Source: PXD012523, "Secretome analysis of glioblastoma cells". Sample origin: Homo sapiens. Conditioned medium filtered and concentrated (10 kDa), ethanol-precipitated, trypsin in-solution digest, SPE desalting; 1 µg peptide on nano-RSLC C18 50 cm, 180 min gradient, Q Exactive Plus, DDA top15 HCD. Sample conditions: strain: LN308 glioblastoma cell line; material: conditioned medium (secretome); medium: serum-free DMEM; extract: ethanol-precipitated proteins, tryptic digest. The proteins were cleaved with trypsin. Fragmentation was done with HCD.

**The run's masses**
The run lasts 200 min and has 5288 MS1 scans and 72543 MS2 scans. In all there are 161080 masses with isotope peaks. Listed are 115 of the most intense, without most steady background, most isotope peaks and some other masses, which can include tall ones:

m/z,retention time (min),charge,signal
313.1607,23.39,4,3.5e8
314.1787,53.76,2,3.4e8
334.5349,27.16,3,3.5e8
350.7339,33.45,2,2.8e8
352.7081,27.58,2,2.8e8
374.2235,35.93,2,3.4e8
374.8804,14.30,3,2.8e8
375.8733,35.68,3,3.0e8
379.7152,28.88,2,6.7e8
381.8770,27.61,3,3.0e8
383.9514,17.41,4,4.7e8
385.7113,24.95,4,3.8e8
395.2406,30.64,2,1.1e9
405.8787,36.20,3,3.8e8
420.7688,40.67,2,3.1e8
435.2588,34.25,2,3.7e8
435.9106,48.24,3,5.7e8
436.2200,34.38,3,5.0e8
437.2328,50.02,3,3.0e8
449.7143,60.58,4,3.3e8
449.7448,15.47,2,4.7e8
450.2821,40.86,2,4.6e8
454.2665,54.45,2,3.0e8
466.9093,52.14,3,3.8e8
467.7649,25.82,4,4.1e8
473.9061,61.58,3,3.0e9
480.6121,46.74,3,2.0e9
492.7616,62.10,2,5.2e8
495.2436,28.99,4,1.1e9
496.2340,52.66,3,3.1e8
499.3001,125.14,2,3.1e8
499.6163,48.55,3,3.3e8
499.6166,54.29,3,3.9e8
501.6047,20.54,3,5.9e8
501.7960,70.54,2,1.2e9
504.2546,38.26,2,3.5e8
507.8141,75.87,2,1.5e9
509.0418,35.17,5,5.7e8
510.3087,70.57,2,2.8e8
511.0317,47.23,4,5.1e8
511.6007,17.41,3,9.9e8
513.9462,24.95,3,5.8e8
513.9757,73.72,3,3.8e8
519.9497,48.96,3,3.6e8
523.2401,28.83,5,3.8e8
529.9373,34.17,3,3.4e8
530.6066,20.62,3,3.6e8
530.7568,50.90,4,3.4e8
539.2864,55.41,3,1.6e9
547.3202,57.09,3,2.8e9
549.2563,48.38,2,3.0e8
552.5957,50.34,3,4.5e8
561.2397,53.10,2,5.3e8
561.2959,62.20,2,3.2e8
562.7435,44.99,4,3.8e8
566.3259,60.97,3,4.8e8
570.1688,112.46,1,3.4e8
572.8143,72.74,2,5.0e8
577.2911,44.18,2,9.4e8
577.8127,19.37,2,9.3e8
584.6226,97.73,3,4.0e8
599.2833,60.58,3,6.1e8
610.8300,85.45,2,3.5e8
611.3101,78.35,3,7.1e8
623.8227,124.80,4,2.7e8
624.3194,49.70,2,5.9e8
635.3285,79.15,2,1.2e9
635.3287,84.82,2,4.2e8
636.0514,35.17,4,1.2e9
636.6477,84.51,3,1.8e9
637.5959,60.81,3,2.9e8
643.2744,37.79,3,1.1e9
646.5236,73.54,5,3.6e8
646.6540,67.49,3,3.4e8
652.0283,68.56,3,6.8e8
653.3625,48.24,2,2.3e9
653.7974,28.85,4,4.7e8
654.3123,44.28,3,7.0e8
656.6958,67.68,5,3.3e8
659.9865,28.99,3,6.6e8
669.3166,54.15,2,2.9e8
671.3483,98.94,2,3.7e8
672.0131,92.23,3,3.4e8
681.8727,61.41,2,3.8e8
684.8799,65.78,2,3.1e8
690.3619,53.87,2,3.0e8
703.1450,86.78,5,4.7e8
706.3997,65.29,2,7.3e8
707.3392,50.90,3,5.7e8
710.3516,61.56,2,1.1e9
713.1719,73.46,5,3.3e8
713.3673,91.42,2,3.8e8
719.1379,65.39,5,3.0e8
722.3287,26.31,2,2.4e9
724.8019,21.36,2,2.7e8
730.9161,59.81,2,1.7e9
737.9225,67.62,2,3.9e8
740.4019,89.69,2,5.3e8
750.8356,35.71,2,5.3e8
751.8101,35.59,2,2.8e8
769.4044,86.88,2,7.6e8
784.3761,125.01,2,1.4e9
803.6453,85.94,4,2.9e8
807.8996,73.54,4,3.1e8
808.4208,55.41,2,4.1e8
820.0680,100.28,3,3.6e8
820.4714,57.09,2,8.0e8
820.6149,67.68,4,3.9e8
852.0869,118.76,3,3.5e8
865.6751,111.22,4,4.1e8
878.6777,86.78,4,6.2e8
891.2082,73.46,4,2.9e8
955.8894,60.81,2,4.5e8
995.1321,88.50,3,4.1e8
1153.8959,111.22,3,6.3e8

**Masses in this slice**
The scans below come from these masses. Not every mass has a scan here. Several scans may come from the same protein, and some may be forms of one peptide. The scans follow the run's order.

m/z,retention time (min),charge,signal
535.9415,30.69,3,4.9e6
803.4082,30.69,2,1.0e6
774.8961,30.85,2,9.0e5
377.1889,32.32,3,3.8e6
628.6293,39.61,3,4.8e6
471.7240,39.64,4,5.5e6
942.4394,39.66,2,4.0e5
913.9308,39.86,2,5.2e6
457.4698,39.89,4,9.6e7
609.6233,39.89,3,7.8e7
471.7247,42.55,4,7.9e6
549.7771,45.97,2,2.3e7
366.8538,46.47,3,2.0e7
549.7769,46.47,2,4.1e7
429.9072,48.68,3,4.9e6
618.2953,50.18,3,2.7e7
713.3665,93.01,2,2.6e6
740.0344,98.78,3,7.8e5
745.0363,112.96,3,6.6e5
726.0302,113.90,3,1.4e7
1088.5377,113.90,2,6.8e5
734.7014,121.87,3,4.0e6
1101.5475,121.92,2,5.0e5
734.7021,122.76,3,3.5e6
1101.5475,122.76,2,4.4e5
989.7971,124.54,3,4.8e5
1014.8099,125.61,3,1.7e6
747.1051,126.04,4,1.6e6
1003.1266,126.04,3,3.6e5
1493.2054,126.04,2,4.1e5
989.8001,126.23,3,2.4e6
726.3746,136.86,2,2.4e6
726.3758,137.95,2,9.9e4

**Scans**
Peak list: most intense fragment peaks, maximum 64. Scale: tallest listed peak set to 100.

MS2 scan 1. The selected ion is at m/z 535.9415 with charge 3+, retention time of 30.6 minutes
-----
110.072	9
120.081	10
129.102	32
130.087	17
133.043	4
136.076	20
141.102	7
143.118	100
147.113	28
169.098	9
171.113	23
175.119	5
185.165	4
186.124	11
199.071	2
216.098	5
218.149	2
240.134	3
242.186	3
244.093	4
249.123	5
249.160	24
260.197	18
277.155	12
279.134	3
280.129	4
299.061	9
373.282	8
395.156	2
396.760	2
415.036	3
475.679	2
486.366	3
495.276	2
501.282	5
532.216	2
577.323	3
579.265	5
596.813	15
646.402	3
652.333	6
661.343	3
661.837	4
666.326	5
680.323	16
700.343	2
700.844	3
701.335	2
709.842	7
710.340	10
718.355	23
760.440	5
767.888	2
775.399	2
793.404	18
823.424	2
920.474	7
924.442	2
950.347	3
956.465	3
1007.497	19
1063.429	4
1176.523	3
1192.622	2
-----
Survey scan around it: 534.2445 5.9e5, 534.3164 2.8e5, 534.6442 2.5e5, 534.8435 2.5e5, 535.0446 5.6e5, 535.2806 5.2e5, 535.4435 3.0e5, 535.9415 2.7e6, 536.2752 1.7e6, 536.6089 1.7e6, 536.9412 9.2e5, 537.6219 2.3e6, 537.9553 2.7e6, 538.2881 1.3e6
Fragment ions:
147.11: y1
260.20: y2
373.28: y3
486.37: y4
646.40: y5
760.44: y6
920.47: y7
1007.50: y8
1192.62: y9
596.81: y9^2
661.34: y10^2
718.36: y11^2
767.89: y12^2
171.11: b2
129.10: y1-H2O
130.09: y1-NH3
242.19: y2-H2O
652.33: y10-H2O^2
709.84: y11-NH3^2
143.12: a2
216.10: internal NE-CO
244.09: internal NE
133.04: imm(C(cam))
710.34: y11-NH3^2+i
Leading candidate: AVNEK[Carbamidomethyl]SC[Carbamidomethyl]NC[Carbamidomethyl]LLLK
Confidence: 90%

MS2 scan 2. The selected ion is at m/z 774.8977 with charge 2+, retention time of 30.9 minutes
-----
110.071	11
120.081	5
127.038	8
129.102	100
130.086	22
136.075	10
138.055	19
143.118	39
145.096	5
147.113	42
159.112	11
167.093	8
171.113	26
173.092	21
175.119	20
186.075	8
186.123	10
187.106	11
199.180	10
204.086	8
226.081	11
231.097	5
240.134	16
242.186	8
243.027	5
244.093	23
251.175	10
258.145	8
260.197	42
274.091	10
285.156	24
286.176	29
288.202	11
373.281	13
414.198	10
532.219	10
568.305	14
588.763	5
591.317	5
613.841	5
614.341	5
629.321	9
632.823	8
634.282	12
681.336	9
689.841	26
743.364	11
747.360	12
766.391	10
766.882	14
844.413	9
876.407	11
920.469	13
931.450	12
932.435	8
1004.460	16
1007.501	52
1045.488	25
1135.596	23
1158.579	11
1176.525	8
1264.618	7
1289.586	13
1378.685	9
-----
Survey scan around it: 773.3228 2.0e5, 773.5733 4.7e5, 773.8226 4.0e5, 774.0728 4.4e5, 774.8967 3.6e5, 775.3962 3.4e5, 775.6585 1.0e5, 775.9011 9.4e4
Relative to scan 1, this peptide measures about 57.02 Da lighter. The peaks in common include that scan's b2, y1, y2, y3, y7 and y8. Shifted by that mass, divided by the ion's charge: that scan's y9 to 1135.60, y9^2 to 568.31, y10^2 to 632.82, y11^2 to 689.84.
Fragment ions:
147.11: y1
260.20: y2
373.28: y3
920.47: y7
1007.50: y8
1135.60: y9
568.31: y9^2
632.82: y10^2
1378.69: y11
689.84: y11^2
171.11: b2
285.16: b3
414.20: b4
629.32: b6
532.22: b9^2
588.76: b10^2
1289.59: b11
129.10: y1-H2O
130.09: y1-NH3
242.19: y2-H2O
681.34: y11-NH3^2
143.12: a2
226.08: internal NE-H2O
240.13: internal EK-H2O
244.09: internal NE
258.15: internal EK
Leading candidate: AVNEKSC[Carbamidomethyl]NC[Carbamidomethyl]LLLK
Confidence: 99%

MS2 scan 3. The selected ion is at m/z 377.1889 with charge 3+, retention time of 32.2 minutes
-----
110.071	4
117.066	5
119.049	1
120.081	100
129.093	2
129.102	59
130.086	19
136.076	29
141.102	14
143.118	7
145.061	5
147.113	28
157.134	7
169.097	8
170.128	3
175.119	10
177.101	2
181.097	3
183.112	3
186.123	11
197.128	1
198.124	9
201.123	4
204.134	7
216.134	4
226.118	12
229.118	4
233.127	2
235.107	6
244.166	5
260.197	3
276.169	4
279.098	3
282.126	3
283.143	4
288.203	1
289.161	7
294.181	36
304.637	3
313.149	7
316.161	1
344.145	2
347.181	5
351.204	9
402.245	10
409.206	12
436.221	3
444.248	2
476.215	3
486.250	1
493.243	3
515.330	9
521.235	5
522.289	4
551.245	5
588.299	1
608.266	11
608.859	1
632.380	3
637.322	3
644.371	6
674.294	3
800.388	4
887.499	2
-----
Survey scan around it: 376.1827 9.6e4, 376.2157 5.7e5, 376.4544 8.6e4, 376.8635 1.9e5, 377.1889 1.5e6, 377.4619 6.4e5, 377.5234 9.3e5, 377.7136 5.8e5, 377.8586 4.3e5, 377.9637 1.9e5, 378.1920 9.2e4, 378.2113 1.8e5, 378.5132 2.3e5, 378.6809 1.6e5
Fragment ions:
147.11: y1
294.18: y2
409.21: y3
522.29: y4
637.32: y5
800.39: y6
145.06: b1
493.24: b4
608.27: b5
304.64: b5^2
129.10: y1-H2O
130.09: y1-NH3
276.17: y2-H2O
313.15: b3-NH3
476.22: b4-NH3
117.07: a1
186.12: internal GK
201.12: internal DL-CO
229.12: internal DL
279.10: internal YD
344.15: internal DLD
120.08: imm(F)
136.08: imm(Y)
Leading candidate: [Carbamidomethyl]-SGKYDLDFK
Confidence: 60%
Next best: SGK[Carbamidomethyl]YDLDFK (30%)

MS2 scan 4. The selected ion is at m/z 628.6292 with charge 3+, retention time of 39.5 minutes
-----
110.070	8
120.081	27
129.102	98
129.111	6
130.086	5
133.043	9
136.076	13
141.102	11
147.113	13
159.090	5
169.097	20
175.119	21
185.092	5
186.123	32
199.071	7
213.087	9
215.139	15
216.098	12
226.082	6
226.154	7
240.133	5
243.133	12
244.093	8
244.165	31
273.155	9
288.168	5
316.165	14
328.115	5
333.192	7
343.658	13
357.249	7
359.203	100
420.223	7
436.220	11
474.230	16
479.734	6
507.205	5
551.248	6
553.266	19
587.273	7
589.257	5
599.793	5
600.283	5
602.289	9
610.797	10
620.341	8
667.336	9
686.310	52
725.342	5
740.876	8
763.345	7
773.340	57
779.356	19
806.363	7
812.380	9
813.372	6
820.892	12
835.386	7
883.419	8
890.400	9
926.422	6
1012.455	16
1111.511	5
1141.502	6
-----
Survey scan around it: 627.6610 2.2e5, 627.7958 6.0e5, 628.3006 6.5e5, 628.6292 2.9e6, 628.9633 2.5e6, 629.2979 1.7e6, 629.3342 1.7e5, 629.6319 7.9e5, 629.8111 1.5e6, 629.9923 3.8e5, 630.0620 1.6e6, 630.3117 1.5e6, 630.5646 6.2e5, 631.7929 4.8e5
Fragment ions:
175.12: y1
359.20: y3
474.23: y4
589.26: y5
686.31: y6
343.66: y6^2
773.34: y7
479.73: y8^2
553.27: y9^2
806.36: y13^2
273.16: b3
436.22: b4
551.25: b5
779.36: b7
926.42: b8
599.79: b10^2
763.35: b13^2
185.09: internal SP
186.12: internal GK
213.09: internal PD
328.12: internal PDD
333.19: internal FK[Carbamidomethyl]
420.22: internal FK[Carbamidomethyl]S
507.21: internal YDLD
120.08: imm(F)
136.08: imm(Y)
Leading candidate: SGKYDLDFK[Carbamidomethyl]SPDDPSR
Confidence: 90%

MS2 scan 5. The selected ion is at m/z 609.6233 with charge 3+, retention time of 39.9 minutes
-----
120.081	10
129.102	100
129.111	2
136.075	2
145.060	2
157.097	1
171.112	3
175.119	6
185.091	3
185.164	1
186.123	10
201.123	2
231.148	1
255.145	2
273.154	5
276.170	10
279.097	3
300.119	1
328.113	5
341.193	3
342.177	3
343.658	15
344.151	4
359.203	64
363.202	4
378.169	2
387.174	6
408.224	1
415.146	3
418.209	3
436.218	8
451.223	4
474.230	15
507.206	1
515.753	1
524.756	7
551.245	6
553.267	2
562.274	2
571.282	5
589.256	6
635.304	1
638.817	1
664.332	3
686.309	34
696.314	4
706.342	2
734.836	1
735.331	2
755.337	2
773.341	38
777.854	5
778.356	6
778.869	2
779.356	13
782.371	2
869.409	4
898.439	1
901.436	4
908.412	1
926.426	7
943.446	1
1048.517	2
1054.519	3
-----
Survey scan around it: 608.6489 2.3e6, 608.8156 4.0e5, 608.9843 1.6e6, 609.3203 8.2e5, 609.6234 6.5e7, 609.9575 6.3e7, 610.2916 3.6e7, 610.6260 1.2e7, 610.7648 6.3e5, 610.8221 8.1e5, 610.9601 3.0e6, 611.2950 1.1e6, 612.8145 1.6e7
Against scan 4, the neutral mass is about 57.02 Da lighter. Shared peaks include that scan's b8, y1, y3, y4, y5, y6, y6^2 and y7. Shifted by that mass, divided by the ion's charge: that scan's b10^2 to 571.28, b13^2 to 734.84, y8^2 to 451.22, y9^2 to 524.76, y13^2 to 777.85.
Fragment ions:
175.12: y1
359.20: y3
474.23: y4
589.26: y5
686.31: y6
343.66: y6^2
773.34: y7
387.17: y7^2
901.44: y8
451.22: y8^2
524.76: y9^2
638.82: y11^2
777.85: y13^2
145.06: b2
273.15: b3
436.22: b4
551.25: b5
664.33: b6
779.36: b7
926.43: b8
1054.52: b9
571.28: b10^2
734.84: b13^2
341.19: y3-H2O
342.18: y3-NH3
755.34: y7-H2O
378.17: y7-H2O^2
515.75: y9-H2O^2
255.15: b3-H2O
418.21: b4-H2O
908.41: b8-H2O
562.27: b10-H2O^2
408.22: a4
157.10: internal SP-CO
185.09: internal SP
186.12: internal GK
276.17: internal FK
279.10: internal YD
300.12: internal SPD
328.11: internal PDD
363.20: internal FKS
415.15: internal SPDD
507.21: internal YDLD
120.08: imm(F)
136.08: imm(Y)
735.33: b13^2+i
778.36: y13^2+i
Leading candidate: SGKYDLDFKSPDDPSR
Confidence: 99%

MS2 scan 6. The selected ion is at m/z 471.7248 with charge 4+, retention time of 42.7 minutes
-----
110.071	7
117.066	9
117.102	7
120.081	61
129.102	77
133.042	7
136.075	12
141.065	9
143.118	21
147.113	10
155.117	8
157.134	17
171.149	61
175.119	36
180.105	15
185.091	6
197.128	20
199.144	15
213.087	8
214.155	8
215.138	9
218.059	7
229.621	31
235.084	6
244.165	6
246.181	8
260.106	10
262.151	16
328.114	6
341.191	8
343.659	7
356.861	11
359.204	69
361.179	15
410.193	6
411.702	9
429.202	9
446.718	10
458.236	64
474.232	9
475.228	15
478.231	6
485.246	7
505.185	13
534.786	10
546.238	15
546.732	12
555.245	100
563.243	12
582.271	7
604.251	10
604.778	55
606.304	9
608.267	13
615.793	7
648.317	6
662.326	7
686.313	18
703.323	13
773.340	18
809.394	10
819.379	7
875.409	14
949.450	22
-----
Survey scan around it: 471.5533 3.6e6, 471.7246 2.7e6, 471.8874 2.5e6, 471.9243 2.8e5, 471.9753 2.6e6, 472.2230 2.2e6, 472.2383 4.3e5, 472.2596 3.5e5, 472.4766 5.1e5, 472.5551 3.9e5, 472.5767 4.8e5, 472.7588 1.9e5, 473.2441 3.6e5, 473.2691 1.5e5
Same neutral mass as scan 4, in a different charge state, but 3 min later. A modification may sit on another residue here, which would move the fragments between the two sites. Recurring here: scan 4's y1, y3, y4, y6, y6^2 and y7.
Fragment ions:
175.12: y1
262.15: y2
359.20: y3
180.11: y3^2
474.23: y4
686.31: y6
343.66: y6^2
773.34: y7
582.27: y10^2
608.27: b5
361.18: b6^2
648.32: b11^2
341.19: y3-H2O
475.23: b4-H2O
117.07: a1
328.11: internal PDD
478.23: internal DFKS
120.08: imm(F)
136.08: imm(Y)
Leading candidate: [Carbamidomethyl]-SGKYDLDFKSPDDPSR
Confidence: 70%
Next best: something else (30%)

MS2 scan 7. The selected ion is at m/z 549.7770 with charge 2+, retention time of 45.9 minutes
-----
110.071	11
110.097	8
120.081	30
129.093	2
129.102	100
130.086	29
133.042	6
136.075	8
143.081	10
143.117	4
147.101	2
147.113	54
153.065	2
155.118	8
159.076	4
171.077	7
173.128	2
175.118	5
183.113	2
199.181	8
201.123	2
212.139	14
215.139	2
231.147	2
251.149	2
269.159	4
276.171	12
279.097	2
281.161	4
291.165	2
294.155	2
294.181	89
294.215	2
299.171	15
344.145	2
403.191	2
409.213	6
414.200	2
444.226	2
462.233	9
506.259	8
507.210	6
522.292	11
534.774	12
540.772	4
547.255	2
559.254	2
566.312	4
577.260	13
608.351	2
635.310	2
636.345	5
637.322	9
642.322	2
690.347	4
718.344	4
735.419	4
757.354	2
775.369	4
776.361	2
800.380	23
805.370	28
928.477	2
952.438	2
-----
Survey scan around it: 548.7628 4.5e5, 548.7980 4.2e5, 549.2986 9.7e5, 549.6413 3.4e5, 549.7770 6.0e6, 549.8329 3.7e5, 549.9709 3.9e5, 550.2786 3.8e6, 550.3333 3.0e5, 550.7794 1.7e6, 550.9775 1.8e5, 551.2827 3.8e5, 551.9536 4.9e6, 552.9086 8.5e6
Fragment ions:
147.11: y1
294.18: y2
409.21: y3
522.29: y4
637.32: y5
800.38: y6
928.48: y7
171.08: b2
299.17: b3
462.23: b4
577.26: b5
690.35: b6
805.37: b7
403.19: b7^2
952.44: b8
129.10: y1-H2O
130.09: y1-NH3
276.17: y2-H2O
153.07: b2-H2O
281.16: b3-H2O
444.23: b4-H2O
559.25: b5-H2O
143.08: a2
540.77: prec-H2O^2
279.10: internal YD
344.15: internal DLD
507.21: internal YDLD
120.08: imm(F)
136.08: imm(Y)
Leading candidate: [Delta:H(2)C(2)]-SGKYDLDFK
Confidence: 70%
Next best: something else (30%)

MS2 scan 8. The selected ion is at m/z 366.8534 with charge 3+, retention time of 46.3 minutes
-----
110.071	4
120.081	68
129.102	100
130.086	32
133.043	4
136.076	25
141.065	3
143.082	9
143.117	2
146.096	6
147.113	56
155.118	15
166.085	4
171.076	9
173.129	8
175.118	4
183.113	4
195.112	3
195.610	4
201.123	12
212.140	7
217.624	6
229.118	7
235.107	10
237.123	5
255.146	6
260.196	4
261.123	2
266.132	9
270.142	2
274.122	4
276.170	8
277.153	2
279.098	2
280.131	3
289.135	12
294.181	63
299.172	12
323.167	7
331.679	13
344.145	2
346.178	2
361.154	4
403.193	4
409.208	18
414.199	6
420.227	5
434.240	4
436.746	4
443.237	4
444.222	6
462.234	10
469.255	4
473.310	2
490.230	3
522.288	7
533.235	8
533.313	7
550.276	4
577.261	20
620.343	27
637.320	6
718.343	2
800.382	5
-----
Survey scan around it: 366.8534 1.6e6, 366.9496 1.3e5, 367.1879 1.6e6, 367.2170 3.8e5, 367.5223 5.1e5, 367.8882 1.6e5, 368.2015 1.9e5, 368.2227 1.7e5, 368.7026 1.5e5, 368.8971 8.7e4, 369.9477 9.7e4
Fragment ions:
147.11: y1
294.18: y2
409.21: y3
522.29: y4
637.32: y5
800.38: y6
171.08: b2
299.17: b3
462.23: b4
577.26: b5
289.14: b5^2
403.19: b7^2
129.10: y1-H2O
130.09: y1-NH3
276.17: y2-H2O
277.15: y2-NH3
444.22: b4-H2O
280.13: b5-H2O^2
143.08: a2
434.24: a4
201.12: internal DL-CO
229.12: internal DL
279.10: internal YD
344.15: internal DLD
120.08: imm(F)
136.08: imm(Y)
Leading candidate: [Delta:H(2)C(2)]-SGKYDLDFK
Confidence: 85%
Next best: something else (15%)

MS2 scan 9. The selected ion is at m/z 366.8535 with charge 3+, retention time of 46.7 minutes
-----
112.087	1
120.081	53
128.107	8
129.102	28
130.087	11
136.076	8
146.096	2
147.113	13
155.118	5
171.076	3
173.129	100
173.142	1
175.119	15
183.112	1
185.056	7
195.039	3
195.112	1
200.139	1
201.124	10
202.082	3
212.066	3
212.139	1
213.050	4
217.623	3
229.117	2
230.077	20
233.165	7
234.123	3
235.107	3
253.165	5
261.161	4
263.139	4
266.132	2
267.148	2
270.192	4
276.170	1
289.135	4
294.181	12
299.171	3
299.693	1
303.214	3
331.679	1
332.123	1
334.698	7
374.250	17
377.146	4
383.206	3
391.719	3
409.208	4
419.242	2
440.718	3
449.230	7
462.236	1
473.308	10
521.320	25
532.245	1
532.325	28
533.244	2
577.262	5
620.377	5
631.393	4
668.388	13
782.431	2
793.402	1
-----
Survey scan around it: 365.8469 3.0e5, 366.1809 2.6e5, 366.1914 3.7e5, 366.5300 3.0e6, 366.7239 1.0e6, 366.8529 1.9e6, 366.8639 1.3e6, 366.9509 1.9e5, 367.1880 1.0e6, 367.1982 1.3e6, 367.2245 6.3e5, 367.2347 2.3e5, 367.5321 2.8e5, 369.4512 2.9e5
The same precursor as scan 8 and at about the same time. Recurring here: that scan's b2, b3, b4, b5, b5^2, y1, y2 and y3.
Fragment ions:
147.11: y1
294.18: y2
409.21: y3
171.08: b2
299.17: b3
462.24: b4
577.26: b5
289.14: b5^2
129.10: y1-H2O
130.09: y1-NH3
276.17: y2-H2O
120.08: imm(F)
136.08: imm(Y)
Leading candidate: [Delta:H(2)C(2)]-SGKYDLDFK
Confidence: 70%
Next best: something else (30%)

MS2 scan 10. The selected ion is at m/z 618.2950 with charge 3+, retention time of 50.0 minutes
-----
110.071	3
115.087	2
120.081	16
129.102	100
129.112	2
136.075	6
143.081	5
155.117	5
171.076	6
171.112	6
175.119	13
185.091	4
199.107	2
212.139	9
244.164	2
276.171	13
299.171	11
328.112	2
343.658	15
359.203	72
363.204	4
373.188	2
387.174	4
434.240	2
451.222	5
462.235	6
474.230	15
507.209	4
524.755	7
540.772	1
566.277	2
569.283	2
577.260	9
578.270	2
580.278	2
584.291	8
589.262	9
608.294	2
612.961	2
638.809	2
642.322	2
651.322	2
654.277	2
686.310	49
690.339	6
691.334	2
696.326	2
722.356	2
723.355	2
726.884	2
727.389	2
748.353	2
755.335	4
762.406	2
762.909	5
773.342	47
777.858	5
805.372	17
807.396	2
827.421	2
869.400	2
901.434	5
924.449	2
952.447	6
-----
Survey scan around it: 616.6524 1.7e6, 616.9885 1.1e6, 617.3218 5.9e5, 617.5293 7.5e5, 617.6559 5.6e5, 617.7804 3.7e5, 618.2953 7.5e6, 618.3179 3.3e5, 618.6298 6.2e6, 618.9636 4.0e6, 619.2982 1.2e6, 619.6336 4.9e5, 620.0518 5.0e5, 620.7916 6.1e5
Against scan 5, this peptide measures about 26.02 Da heavier. Recurring here: scan 5's y6^2, y7, y7^2, y8, y8^2, y9^2, y11^2 and y13^2. Moved by the same mass: that scan's b2 to 171.08, b3 to 299.17, b4 to 462.24, b5 to 577.26, b6 to 690.34.
Fragment ions:
175.12: y1
359.20: y3
474.23: y4
589.26: y5
686.31: y6
343.66: y6^2
773.34: y7
387.17: y7^2
901.43: y8
451.22: y8^2
524.76: y9^2
638.81: y11^2
696.33: y12^2
777.86: y13^2
171.08: b2
299.17: b3
462.24: b4
577.26: b5
690.34: b6
805.37: b7
952.45: b8
540.77: b9^2
584.29: b10^2
755.34: y7-H2O
143.08: a2
434.24: a4
924.45: a8
185.09: internal SP
276.17: internal FK
328.11: internal PDD
363.20: internal FKS
507.21: internal YDLD
120.08: imm(F)
129.11: imm(R)
136.08: imm(Y)
Leading candidate: [Delta:H(2)C(2)]-SGKYDLDFKSPDDPSR
Confidence: 80%
Next best: something else (20%)

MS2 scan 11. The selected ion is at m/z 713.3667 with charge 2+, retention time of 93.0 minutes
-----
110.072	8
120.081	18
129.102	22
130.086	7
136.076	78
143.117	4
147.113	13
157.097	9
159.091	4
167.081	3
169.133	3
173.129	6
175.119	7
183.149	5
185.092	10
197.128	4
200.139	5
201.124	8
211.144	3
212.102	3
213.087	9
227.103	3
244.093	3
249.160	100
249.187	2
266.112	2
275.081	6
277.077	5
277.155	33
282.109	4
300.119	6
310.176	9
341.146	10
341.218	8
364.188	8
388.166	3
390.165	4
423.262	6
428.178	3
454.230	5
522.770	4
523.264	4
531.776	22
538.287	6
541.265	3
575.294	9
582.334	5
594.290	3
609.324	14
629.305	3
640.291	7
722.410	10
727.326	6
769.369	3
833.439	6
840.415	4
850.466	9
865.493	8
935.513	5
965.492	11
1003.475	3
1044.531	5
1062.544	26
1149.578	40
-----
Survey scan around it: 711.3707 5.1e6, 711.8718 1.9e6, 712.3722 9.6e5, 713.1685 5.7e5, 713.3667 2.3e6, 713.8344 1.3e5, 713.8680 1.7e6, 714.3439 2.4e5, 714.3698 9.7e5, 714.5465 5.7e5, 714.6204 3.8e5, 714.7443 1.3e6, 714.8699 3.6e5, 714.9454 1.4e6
Fragment ions:
147.11: y1
310.18: y2
423.26: y3
538.29: y4
609.32: y5
722.41: y6
850.47: y7
965.49: y8
1062.54: y9
531.78: y9^2
1149.58: y10
575.29: y10^2
277.16: b2
364.19: b3
1003.48: b9
129.10: y1-H2O
130.09: y1-NH3
833.44: y7-NH3
1044.53: y9-H2O
522.77: y9-H2O^2
523.26: y9-NH3^2
249.16: a2
157.10: internal SP-CO
167.08: internal SP-H2O
173.13: internal IS-CO
185.09: internal SP
201.12: internal IS
213.09: internal PD
244.09: internal DQ
282.11: internal SPD-H2O
300.12: internal SPD
341.15: internal PDQ
428.18: internal SPDQ
454.23: internal PDQL
640.29: internal PDQLAD
136.08: imm(Y)
Leading candidate: YISPDQLADLYK
Confidence: 99%

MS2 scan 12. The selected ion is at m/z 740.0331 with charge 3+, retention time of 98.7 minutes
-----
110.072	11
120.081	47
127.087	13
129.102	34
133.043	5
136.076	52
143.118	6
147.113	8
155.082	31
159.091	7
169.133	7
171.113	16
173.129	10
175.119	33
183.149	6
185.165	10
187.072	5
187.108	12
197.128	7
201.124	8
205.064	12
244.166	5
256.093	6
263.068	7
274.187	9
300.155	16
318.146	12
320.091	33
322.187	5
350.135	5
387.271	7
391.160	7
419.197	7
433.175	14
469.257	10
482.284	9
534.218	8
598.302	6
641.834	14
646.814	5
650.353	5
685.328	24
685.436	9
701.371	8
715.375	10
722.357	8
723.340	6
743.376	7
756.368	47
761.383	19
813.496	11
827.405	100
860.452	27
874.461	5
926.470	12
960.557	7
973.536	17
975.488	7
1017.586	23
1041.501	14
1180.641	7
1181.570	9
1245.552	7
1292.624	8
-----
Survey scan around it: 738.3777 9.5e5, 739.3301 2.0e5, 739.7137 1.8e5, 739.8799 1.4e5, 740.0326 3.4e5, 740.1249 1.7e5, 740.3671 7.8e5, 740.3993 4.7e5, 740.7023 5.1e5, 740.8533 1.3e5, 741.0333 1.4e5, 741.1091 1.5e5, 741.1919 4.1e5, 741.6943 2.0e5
Fragment ions:
175.12: y1
322.19: y2
469.26: y3
598.30: y4
685.33: y5
756.37: y6
827.41: y7
926.47: y8
1041.50: y9
1245.55: y11
155.08: b2
318.15: b3
419.20: b4
534.22: b5
761.38: b7
860.45: b8
973.54: b9
1292.62: b12
646.81: b12^2
743.38: b7-H2O
127.09: a2
143.12: internal IG-CO
171.11: internal IG
205.06: internal GM[Oxidation]
263.07: internal M[Oxidation]D
320.09: internal GM[Oxidation]D
433.18: internal IGM[Oxidation]D
120.08: imm(F)
136.08: imm(Y)
Leading candidate: [Delta:H(2)C(2)]-AGYTDKVVIGM[Oxidation]DVAASEFFR
Confidence: 85%
Next best: something else (15%)

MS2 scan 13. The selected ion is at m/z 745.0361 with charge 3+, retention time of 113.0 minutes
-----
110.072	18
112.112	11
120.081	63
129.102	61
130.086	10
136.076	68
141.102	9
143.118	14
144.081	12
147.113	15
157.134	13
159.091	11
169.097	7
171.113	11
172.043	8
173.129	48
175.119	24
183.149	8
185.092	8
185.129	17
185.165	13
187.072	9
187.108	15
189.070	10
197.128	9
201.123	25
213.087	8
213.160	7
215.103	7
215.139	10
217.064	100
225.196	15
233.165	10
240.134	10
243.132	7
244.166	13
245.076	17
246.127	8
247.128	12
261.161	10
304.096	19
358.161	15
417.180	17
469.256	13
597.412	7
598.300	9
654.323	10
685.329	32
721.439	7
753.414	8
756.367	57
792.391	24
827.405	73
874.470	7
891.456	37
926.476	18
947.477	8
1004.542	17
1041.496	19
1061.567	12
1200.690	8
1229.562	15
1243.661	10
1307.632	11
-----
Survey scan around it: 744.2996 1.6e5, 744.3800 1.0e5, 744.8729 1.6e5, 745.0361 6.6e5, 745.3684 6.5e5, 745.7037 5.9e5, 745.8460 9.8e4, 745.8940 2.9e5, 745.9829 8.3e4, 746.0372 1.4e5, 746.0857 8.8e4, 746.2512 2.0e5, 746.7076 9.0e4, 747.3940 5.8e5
Fragment ions:
175.12: y1
469.26: y3
598.30: y4
685.33: y5
756.37: y6
827.41: y7
926.48: y8
1041.50: y9
1229.56: y11
792.39: b7
891.46: b8
1004.54: b9
1061.57: b10
1307.63: b12
654.32: b12^2
143.12: internal IG-CO
171.11: internal IG
185.17: internal VI-CO
187.11: internal DV-CO
189.07: internal GM
213.16: internal VI
215.10: internal DV
304.10: internal GMD
417.18: internal IGMD
120.08: imm(F)
136.08: imm(Y)
Leading candidate: [Carbamidomethyl]-AGYTDKVVIGMDVAASEFFR
Confidence: 25%
Next best: AGYTDK[Carbamidomethyl]VVIGMDVAASEFFR (25%); AGYTD[Carbamidomethyl]KVVIGMDVAASEFFR (5%); something else (45%)

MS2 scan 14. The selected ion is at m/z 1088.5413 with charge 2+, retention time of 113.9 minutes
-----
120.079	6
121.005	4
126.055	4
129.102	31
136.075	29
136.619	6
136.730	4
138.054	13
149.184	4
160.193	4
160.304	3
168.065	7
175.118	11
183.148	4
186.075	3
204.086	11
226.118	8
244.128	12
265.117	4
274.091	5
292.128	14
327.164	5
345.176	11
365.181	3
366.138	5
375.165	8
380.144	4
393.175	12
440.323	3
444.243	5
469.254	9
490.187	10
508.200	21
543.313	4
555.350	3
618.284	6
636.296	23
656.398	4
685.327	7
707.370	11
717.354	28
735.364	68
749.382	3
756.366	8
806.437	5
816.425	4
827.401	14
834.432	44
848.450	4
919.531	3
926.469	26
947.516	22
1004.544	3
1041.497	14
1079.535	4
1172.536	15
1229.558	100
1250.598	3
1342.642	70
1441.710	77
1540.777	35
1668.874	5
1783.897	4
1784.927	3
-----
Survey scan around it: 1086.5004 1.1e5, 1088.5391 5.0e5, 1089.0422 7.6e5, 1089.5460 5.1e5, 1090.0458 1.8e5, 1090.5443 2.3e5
Against scan 12, the neutral mass is about 42.01 Da lighter. Shared peaks include scan 12's y1, y3, y5, y6, y7, y8 and y9. Moved by the same mass: scan 12's b12 to 1250.60.
Fragment ions:
175.12: y1
469.25: y3
685.33: y5
756.37: y6
827.40: y7
926.47: y8
1041.50: y9
1172.54: y10
1229.56: y11
1342.64: y12
1441.71: y13
1540.78: y14
1668.87: y15
1783.90: y16
292.13: b3
393.18: b4
508.20: b5
636.30: b6
735.36: b7
834.43: b8
947.52: b9
1004.54: b10
1250.60: b12
375.17: b4-H2O
490.19: b5-H2O
618.28: b6-H2O
717.35: b7-H2O
816.43: b8-H2O
365.18: a4
707.37: a7
806.44: a8
1079.54: prec-H2O^2
244.13: internal DK
265.12: internal YT
327.16: internal TDK-H2O
345.18: internal TDK
380.14: internal YTD
440.32: internal KVVI
444.24: internal TDKV
120.08: imm(F)
136.08: imm(Y)
Leading candidate: AGYTDKVVIGMDVAASEFFR
Confidence: 99%

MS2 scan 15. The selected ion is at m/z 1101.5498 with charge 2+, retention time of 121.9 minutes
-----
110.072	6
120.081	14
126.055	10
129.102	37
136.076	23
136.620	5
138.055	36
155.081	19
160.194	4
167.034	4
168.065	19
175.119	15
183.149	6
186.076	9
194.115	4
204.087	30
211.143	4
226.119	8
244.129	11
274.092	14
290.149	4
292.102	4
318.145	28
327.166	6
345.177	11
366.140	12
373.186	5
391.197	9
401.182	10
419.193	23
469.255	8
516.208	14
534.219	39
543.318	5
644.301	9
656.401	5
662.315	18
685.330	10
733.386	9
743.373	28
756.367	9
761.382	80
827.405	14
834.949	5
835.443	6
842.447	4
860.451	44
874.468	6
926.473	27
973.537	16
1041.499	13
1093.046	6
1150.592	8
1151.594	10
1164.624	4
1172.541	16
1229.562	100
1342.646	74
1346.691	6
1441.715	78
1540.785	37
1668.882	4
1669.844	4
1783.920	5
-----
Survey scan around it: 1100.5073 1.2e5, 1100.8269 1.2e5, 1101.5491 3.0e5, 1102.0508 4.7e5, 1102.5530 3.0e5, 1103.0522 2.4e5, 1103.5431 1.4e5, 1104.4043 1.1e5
Relative to scan 12, the neutral mass is about 15.99 Da lighter. The peaks in common include that scan's b9, y1, y3, y5, y6, y7, y8 and y9. Moved by the same mass: that scan's y11 to 1229.56.
Fragment ions:
175.12: y1
469.26: y3
685.33: y5
756.37: y6
827.41: y7
926.47: y8
1041.50: y9
1172.54: y10
1229.56: y11
1342.65: y12
1441.72: y13
1540.79: y14
1668.88: y15
834.95: y15^2
1783.92: y16
155.08: b2
318.15: b3
419.19: b4
534.22: b5
662.32: b6
761.38: b7
860.45: b8
973.54: b9
401.18: b4-H2O
516.21: b5-H2O
644.30: b6-H2O
743.37: b7-H2O
842.45: b8-H2O
290.15: a3
391.20: a4
733.39: a7
1093.05: prec-NH3^2
244.13: internal DK
327.17: internal TDK-H2O
345.18: internal TDK
120.08: imm(F)
136.08: imm(Y)
835.44: y15^2+i
Leading candidate: [Delta:H(2)C(2)]-AGYTDKVVIGMDVAASEFFR
Confidence: 90%

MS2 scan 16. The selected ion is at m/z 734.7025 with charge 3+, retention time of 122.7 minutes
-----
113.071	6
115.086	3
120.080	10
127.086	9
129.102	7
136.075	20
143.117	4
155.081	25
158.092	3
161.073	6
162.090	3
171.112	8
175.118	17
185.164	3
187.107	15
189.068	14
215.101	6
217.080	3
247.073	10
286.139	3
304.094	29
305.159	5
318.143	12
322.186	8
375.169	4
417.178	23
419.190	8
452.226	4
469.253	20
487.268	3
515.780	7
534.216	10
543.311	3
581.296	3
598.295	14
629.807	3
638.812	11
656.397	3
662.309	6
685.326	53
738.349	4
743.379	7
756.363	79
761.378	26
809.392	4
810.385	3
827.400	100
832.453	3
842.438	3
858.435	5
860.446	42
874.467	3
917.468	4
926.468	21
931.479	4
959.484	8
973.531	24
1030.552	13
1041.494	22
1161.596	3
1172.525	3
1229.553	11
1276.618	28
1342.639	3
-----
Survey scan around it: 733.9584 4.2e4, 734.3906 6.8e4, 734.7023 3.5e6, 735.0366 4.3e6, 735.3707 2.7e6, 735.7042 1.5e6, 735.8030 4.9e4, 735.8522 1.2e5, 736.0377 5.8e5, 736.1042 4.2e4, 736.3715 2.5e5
The same neutral mass as scan 15, in a different charge state. The peaks in common include scan 15's y5, y6, y7, y8, y9, y10, y11 and y12.
Fragment ions:
175.12: y1
322.19: y2
469.25: y3
598.30: y4
685.33: y5
756.36: y6
827.40: y7
926.47: y8
1041.49: y9
1172.53: y10
1229.55: y11
1342.64: y12
155.08: b2
318.14: b3
419.19: b4
534.22: b5
662.31: b6
761.38: b7
860.45: b8
973.53: b9
487.27: b9^2
1030.55: b10
515.78: b10^2
1161.60: b11
581.30: b11^2
1276.62: b12
638.81: b12^2
158.09: y1-NH3
305.16: y2-NH3
452.23: y3-NH3
738.35: y6-H2O
809.39: y7-H2O
842.44: b8-H2O
629.81: b12-H2O^2
127.09: a2
832.45: a8
143.12: internal IG-CO
161.07: internal GM-CO
171.11: internal IG
187.11: internal DV-CO
189.07: internal GM
215.10: internal DV
217.08: internal TD
247.07: internal MD
286.14: internal DVA
304.09: internal GMD
417.18: internal IGMD
120.08: imm(F)
136.08: imm(Y)
Leading candidate: [Delta:H(2)C(2)]-AGYTDKVVIGMDVAASEFFR
Confidence: 85%
Next best: something else (15%)

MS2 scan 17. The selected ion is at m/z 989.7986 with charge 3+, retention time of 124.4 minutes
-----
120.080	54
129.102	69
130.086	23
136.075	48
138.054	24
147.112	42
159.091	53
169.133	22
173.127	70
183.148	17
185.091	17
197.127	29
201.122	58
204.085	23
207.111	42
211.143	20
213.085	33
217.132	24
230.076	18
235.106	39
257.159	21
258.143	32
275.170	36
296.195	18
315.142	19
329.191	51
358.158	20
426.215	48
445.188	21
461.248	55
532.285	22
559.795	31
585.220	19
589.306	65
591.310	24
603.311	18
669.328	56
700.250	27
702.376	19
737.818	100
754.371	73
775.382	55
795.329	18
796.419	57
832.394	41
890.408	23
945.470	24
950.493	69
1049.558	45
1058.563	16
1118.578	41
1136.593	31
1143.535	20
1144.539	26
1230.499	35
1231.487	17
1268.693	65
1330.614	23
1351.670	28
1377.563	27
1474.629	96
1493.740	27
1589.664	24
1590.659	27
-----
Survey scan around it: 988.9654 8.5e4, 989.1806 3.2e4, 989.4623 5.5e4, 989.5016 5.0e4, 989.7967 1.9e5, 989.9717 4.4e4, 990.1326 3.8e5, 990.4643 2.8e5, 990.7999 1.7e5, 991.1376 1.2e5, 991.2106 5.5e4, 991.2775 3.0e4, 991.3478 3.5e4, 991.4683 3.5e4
Fragment ions:
147.11: y1
275.17: y2
461.25: y3
532.29: y4
589.31: y5
775.38: y6
890.41: y7
1230.50: y10
1474.63: y12
737.82: y12^2
1589.66: y13
795.33: y13^2
235.11: b2
591.31: b5
754.37: b6
426.22: b7^2
950.49: b8
1049.56: b9
1136.59: b10
1493.74: b13
129.10: y1-H2O
130.09: y1-NH3
257.16: y2-H2O
258.14: y2-NH3
1118.58: b10-H2O
559.80: b10-H2O^2
207.11: a2
169.13: internal PV-CO
173.13: internal SI-CO
185.09: internal DP-CO
197.13: internal PV
201.12: internal SI
213.09: internal DP
296.20: internal PVV
315.14: internal WQ
358.16: internal IED
445.19: internal SIED
700.25: internal PFD[Dehydrated]QDD
120.08: imm(F)
136.08: imm(Y)
159.09: imm(W)
1590.66: y13+i
Leading candidate: SFIKDYPVVSIEDPFD[Dehydrated]QDDWGAWQK
Confidence: 45%
Next best: SFIKDYPVVSIEDPFDQD[Dehydrated]DWGAWQK (45%); something else (10%)

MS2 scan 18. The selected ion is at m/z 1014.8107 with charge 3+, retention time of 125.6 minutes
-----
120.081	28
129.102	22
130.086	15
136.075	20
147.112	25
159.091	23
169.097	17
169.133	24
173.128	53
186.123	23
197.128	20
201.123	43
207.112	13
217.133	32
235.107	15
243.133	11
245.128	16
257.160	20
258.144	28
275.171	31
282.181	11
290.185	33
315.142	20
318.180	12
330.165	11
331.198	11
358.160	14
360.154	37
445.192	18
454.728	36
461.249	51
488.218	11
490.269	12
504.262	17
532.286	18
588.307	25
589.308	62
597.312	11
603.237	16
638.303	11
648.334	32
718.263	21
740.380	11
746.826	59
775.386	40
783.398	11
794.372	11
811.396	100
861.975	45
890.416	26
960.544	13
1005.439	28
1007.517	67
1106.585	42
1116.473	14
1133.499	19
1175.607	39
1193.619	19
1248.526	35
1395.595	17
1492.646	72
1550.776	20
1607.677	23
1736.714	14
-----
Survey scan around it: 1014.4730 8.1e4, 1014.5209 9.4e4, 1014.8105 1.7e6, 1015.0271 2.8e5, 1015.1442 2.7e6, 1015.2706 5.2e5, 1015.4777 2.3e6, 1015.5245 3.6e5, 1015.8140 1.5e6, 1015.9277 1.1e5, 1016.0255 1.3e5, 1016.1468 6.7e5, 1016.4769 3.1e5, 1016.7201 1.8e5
Fragment ions:
147.11: y1
275.17: y2
461.25: y3
532.29: y4
589.31: y5
775.39: y6
890.42: y7
1005.44: y8
1133.50: y9
1248.53: y10
1395.60: y11
1492.65: y12
746.83: y12^2
1607.68: y13
1736.71: y14
235.11: b2
648.33: b5
811.40: b6
454.73: b7^2
1007.52: b8
504.26: b8^2
1106.59: b9
1193.62: b10
597.31: b10^2
1550.78: b13
129.10: y1-H2O
130.09: y1-NH3
257.16: y2-H2O
258.14: y2-NH3
1116.47: y9-NH3
794.37: b6-NH3
1175.61: b10-H2O
588.31: b10-H2O^2
207.11: a2
783.40: a6
169.13: internal PV-CO
173.13: internal SI-CO
197.13: internal PV
201.12: internal SI
217.13: internal PF-CO
243.13: internal IE
245.13: internal PF
315.14: internal WQ
330.17: internal SIE
358.16: internal IED
360.15: internal DPF
445.19: internal SIED
603.24: internal PFDQD
718.26: internal PFDQDD
120.08: imm(F)
136.08: imm(Y)
159.09: imm(W)
Leading candidate: SFIK[Carbamidomethyl]DYPVVSIEDPFDQDDWGAWQK
Confidence: 55%
Next best: SFIKD[Carbamidomethyl]YPVVSIEDPFDQDDWGAWQK (10%); [Carbamidomethyl]-SFIKDYPVVSIEDPFDQDDWGAWQK (5%); something else (30%)

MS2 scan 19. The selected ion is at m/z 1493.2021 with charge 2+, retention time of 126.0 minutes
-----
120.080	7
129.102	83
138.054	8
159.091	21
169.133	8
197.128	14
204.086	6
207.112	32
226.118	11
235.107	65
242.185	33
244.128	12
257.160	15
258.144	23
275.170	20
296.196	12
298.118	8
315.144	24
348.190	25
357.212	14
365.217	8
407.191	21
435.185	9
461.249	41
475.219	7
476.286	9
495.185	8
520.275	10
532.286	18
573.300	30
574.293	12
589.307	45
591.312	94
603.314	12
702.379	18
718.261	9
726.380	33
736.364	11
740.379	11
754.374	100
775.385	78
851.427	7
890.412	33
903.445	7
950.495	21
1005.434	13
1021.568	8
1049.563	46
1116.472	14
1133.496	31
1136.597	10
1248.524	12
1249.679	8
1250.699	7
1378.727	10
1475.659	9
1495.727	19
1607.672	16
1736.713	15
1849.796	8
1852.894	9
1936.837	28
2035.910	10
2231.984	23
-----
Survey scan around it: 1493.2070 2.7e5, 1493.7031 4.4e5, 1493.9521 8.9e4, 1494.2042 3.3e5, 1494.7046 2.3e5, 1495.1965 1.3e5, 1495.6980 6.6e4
Fragment ions:
275.17: y2
461.25: y3
532.29: y4
589.31: y5
775.39: y6
890.41: y7
1005.43: y8
1133.50: y9
1248.52: y10
1607.67: y13
1736.71: y14
1849.80: y15
1936.84: y16
2035.91: y17
235.11: b2
348.19: b3
476.29: b4
591.31: b5
754.37: b6
851.43: b7
950.50: b8
1049.56: b9
1136.60: b10
1249.68: b11
1378.73: b12
1852.89: b16
129.10: y1-H2O
257.16: y2-H2O
258.14: y2-NH3
1116.47: y9-NH3
573.30: b5-H2O
736.36: b6-H2O
207.11: a2
726.38: a6
1021.57: a9
169.13: internal PV-CO
197.13: internal PV
242.19: internal IK
244.13: internal KD
296.20: internal PVV
315.14: internal WQ
357.21: internal IKD
407.19: internal KDY
475.22: internal DYPV
520.28: internal IKDY
718.26: internal PFDQDD
120.08: imm(F)
159.09: imm(W)
Leading candidate: SFIKDYPVVSIEDPFDQDDWGAWQK
Confidence: 99%

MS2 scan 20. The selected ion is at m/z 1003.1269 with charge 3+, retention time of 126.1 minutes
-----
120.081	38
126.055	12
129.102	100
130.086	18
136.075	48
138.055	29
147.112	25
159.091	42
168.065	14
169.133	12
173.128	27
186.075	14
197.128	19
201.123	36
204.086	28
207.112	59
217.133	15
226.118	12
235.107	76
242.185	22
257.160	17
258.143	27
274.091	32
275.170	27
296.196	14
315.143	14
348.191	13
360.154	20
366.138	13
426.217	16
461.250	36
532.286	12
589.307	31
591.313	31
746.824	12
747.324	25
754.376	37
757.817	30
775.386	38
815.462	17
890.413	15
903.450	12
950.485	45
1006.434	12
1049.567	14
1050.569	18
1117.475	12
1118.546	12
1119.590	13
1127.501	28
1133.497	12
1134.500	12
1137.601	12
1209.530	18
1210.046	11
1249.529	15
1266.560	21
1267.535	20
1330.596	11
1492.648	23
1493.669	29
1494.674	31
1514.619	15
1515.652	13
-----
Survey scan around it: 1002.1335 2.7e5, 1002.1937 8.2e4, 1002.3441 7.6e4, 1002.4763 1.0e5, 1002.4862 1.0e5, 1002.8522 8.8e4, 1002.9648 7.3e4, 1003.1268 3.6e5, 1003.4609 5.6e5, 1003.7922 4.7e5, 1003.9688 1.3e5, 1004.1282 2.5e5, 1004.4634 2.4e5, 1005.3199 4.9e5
Relative to scan 19, the neutral mass is about 21.97 Da heavier. Recurring here: scan 19's b9, y2, y3, y4, y5, y6, y7 and y9.
Fragment ions:
147.11: y1
275.17: y2
461.25: y3
532.29: y4
589.31: y5
775.39: y6
890.41: y7
1133.50: y9
1492.65: y12
746.82: y12^2
1127.50: y19^2
1330.60: y22^2
235.11: b2
348.19: b3
591.31: b5
754.38: b6
426.22: b7^2
1049.57: b9
1210.05: b20^2
129.10: y1-H2O
130.09: y1-NH3
257.16: y2-H2O
258.14: y2-NH3
207.11: a2
169.13: internal PV-CO
173.13: internal SI-CO
197.13: internal PV
201.12: internal SI
242.19: internal IK
296.20: internal PVV
315.14: internal WQ
360.15: internal DPF
120.08: imm(F)
136.08: imm(Y)
159.09: imm(W)
1050.57: b9+i
1134.50: y9+i
Leading candidate: SFIKDYPVVSIEDPFDQDDWGAWQK plus a sodium ion in place of a proton (+21.982 Da), site not determined
Confidence: 90%

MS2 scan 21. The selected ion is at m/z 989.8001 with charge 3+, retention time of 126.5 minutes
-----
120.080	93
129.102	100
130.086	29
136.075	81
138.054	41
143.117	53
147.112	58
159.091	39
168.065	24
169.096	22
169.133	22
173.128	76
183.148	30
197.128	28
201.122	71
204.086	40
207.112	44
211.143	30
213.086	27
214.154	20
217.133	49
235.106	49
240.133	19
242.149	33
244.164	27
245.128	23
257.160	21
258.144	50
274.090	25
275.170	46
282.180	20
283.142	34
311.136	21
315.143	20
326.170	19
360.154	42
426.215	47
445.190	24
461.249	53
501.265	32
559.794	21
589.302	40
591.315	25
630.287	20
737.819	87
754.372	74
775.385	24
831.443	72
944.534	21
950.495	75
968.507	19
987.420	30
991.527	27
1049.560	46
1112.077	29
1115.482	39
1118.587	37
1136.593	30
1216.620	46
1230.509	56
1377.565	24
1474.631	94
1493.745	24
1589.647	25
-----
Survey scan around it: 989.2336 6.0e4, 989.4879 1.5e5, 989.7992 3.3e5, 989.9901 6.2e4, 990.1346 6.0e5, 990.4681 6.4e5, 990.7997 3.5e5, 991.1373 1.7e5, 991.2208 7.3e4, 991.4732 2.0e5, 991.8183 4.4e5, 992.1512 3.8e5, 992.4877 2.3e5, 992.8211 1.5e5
Fragment ions:
147.11: y1
275.17: y2
461.25: y3
589.30: y5
775.39: y6
987.42: y8
1115.48: y9
1230.51: y10
1377.57: y11
1474.63: y12
737.82: y12^2
1589.65: y13
235.11: b2
591.32: b5
754.37: b6
426.22: b7^2
950.50: b8
1049.56: b9
1136.59: b10
1493.75: b13
129.10: y1-H2O
130.09: y1-NH3
257.16: y2-H2O
258.14: y2-NH3
1118.59: b10-H2O
559.79: b10-H2O^2
207.11: a2
169.13: internal PV-CO
173.13: internal SI-CO
197.13: internal PV
201.12: internal SI
213.09: internal DP
217.13: internal PF-CO
245.13: internal PF
315.14: internal WQ
360.15: internal DPF
445.19: internal SIED
120.08: imm(F)
136.08: imm(Y)
159.09: imm(W)
Leading candidate: SFIKDYPVVSIEDPFDQD[Dehydrated]DWGAWQK
Confidence: 45%
Next best: SFIKDYPVVSIEDPFDQDD[Dehydrated]WGAWQK (45%)

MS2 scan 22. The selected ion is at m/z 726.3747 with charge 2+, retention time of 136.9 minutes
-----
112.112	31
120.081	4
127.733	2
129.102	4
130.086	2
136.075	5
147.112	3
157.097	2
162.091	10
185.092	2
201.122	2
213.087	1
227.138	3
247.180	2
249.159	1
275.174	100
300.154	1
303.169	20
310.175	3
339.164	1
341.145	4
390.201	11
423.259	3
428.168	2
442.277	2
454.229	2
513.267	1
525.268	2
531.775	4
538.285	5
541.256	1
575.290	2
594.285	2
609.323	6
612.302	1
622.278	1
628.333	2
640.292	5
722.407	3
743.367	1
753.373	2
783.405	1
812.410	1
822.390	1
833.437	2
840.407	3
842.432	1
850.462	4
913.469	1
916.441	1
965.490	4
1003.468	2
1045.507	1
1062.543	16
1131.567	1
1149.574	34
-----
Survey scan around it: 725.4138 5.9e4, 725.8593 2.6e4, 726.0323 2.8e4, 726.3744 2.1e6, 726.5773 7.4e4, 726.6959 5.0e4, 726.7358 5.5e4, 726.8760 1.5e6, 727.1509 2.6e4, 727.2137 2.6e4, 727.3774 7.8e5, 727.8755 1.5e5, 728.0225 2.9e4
Compared with scan 11, this peptide measures about 26.02 Da heavier. Recurring here: that scan's y5, y6, y7, y8, y9, y9^2, y10 and y10^2. Moved by the same mass: that scan's b2 to 303.17, b3 to 390.20.
Fragment ions:
147.11: y1
310.18: y2
423.26: y3
538.29: y4
609.32: y5
722.41: y6
850.46: y7
965.49: y8
1062.54: y9
531.78: y9^2
1149.57: y10
575.29: y10^2
303.17: b2
390.20: b3
129.10: y1-H2O
130.09: y1-NH3
833.44: y7-NH3
1045.51: y9-NH3
1131.57: y10-H2O
162.09: a1
275.17: a2
157.10: internal SP-CO
185.09: internal SP
201.12: internal IS
213.09: internal PD
300.15: internal LAD
341.15: internal PDQ
454.23: internal PDQL
525.27: internal PDQLA
640.29: internal PDQLAD
136.08: imm(Y)
Leading candidate: [Delta:H(2)C(2)]-YISPDQLADLYK
Confidence: 80%
Next best: something else (20%)

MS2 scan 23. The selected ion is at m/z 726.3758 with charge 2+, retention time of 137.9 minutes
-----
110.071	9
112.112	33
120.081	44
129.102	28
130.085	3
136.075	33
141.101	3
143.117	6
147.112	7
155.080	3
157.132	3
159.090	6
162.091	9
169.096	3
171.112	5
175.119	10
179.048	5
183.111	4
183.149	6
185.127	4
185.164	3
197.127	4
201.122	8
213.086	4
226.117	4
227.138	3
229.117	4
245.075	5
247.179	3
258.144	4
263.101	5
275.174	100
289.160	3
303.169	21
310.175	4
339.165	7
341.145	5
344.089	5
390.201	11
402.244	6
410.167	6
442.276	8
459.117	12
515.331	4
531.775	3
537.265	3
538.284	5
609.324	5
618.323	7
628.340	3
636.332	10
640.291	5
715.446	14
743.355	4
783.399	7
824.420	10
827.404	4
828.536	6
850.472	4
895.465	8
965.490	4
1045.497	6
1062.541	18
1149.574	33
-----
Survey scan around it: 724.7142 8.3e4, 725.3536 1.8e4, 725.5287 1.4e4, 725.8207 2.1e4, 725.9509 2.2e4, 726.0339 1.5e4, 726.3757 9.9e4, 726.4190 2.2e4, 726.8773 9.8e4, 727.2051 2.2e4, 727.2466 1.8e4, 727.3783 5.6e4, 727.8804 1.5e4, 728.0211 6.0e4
Compared with scan 11, this peptide measures about 26.02 Da heavier. Shared peaks include that scan's y2, y4, y5, y7, y8, y9, y9^2 and y10. Moved by the same mass: that scan's b2 to 303.17, b3 to 390.20.
Fragment ions:
147.11: y1
310.18: y2
538.28: y4
609.32: y5
850.47: y7
965.49: y8
1062.54: y9
531.78: y9^2
1149.57: y10
303.17: b2
390.20: b3
129.10: y1-H2O
130.09: y1-NH3
162.09: a1
275.17: a2
157.13: internal LA-CO
183.11: internal IS-H2O
185.13: internal LA
201.12: internal IS
213.09: internal PD
229.12: internal DL
341.15: internal PDQ
640.29: internal PDQLAD
136.08: imm(Y)
Leading candidate: [Delta:H(2)C(2)]-YISPDQLADLYK
Confidence: 85%
Next best: something else (15%)

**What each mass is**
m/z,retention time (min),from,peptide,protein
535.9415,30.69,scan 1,AVNEK[Carbamidomethyl]SC[Carbamidomethyl]NC[Carbamidomethyl]LLLK,ENO1
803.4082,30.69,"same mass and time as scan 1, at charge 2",AVNEK[Carbamidomethyl]SC[Carbamidomethyl]NC[Carbamidomethyl]LLLK,ENO1
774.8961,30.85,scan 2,AVNEKSC[Carbamidomethyl]NC[Carbamidomethyl]LLLK,ENO1
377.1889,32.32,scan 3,[Carbamidomethyl]-SGKYDLDFK (site uncertain),ENO1
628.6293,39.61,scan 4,SGKYDLDFK[Carbamidomethyl]SPDDPSR,ENO1
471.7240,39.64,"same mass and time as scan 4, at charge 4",SGKYDLDFK[Carbamidomethyl]SPDDPSR,ENO1
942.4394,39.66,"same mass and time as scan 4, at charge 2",SGKYDLDFK[Carbamidomethyl]SPDDPSR,ENO1
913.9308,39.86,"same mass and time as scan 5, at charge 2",SGKYDLDFKSPDDPSR,ENO1
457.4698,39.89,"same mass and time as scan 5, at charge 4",SGKYDLDFKSPDDPSR,ENO1
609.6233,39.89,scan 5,SGKYDLDFKSPDDPSR,ENO1
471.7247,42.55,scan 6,[Carbamidomethyl]-SGKYDLDFKSPDDPSR (uncertain),"ENO1, if the peptide is right"
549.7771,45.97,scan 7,[Delta:H(2)C(2)]-SGKYDLDFK (uncertain),"ENO1, if the peptide is right"
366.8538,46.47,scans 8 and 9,[Delta:H(2)C(2)]-SGKYDLDFK,ENO1
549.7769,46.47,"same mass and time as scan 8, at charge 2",[Delta:H(2)C(2)]-SGKYDLDFK,ENO1
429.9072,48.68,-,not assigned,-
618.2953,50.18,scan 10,[Delta:H(2)C(2)]-SGKYDLDFKSPDDPSR (uncertain),"ENO1, if the peptide is right"
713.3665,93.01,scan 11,YISPDQLADLYK,ENO1
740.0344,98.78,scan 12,[Delta:H(2)C(2)]-AGYTDKVVIGM[Oxidation]DVAASEFFR,ENO1
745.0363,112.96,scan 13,[Carbamidomethyl]-AGYTDKVVIGMDVAASEFFR (only a guess),"ENO1, if the peptide is right"
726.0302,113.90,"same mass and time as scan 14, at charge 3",AGYTDKVVIGMDVAASEFFR,ENO1
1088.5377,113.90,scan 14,AGYTDKVVIGMDVAASEFFR,ENO1
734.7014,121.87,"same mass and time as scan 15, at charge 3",[Delta:H(2)C(2)]-AGYTDKVVIGMDVAASEFFR,ENO1
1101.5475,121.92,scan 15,[Delta:H(2)C(2)]-AGYTDKVVIGMDVAASEFFR,ENO1
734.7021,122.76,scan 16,[Delta:H(2)C(2)]-AGYTDKVVIGMDVAASEFFR,ENO1
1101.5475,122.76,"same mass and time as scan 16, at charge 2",[Delta:H(2)C(2)]-AGYTDKVVIGMDVAASEFFR,ENO1
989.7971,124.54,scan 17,SFIKDYPVVSIEDPFD[Dehydrated]QDDWGAWQK (site uncertain),ENO1
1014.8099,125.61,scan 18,SFIK[Carbamidomethyl]DYPVVSIEDPFDQDDWGAWQK (uncertain),"ENO1, if the peptide is right"
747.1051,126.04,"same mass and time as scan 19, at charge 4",SFIKDYPVVSIEDPFDQDDWGAWQK,ENO1
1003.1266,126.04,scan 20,SFIKDYPVVSIEDPFDQDDWGAWQK + a sodium ion in place of a proton (+21.982 Da) (site open),ENO1
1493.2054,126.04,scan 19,SFIKDYPVVSIEDPFDQDDWGAWQK,ENO1
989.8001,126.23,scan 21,SFIKDYPVVSIEDPFDQD[Dehydrated]DWGAWQK (site uncertain),ENO1
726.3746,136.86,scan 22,[Delta:H(2)C(2)]-YISPDQLADLYK (uncertain),"ENO1, if the peptide is right"
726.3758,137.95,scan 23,[Delta:H(2)C(2)]-YISPDQLADLYK,ENO1

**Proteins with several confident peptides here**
- Scans 1, 2, 3, 4, 5, 8, 11, 12, 14, 15, 16, 17, 19, 20, 21 and 23: 6 peptides of Alpha-enolase (ENO1, P06733). These scans cover residues 234-306 and 331-343 of its 434 residues. Scans 6, 7, 9, 10, 13, 18 and 22 may belong here too.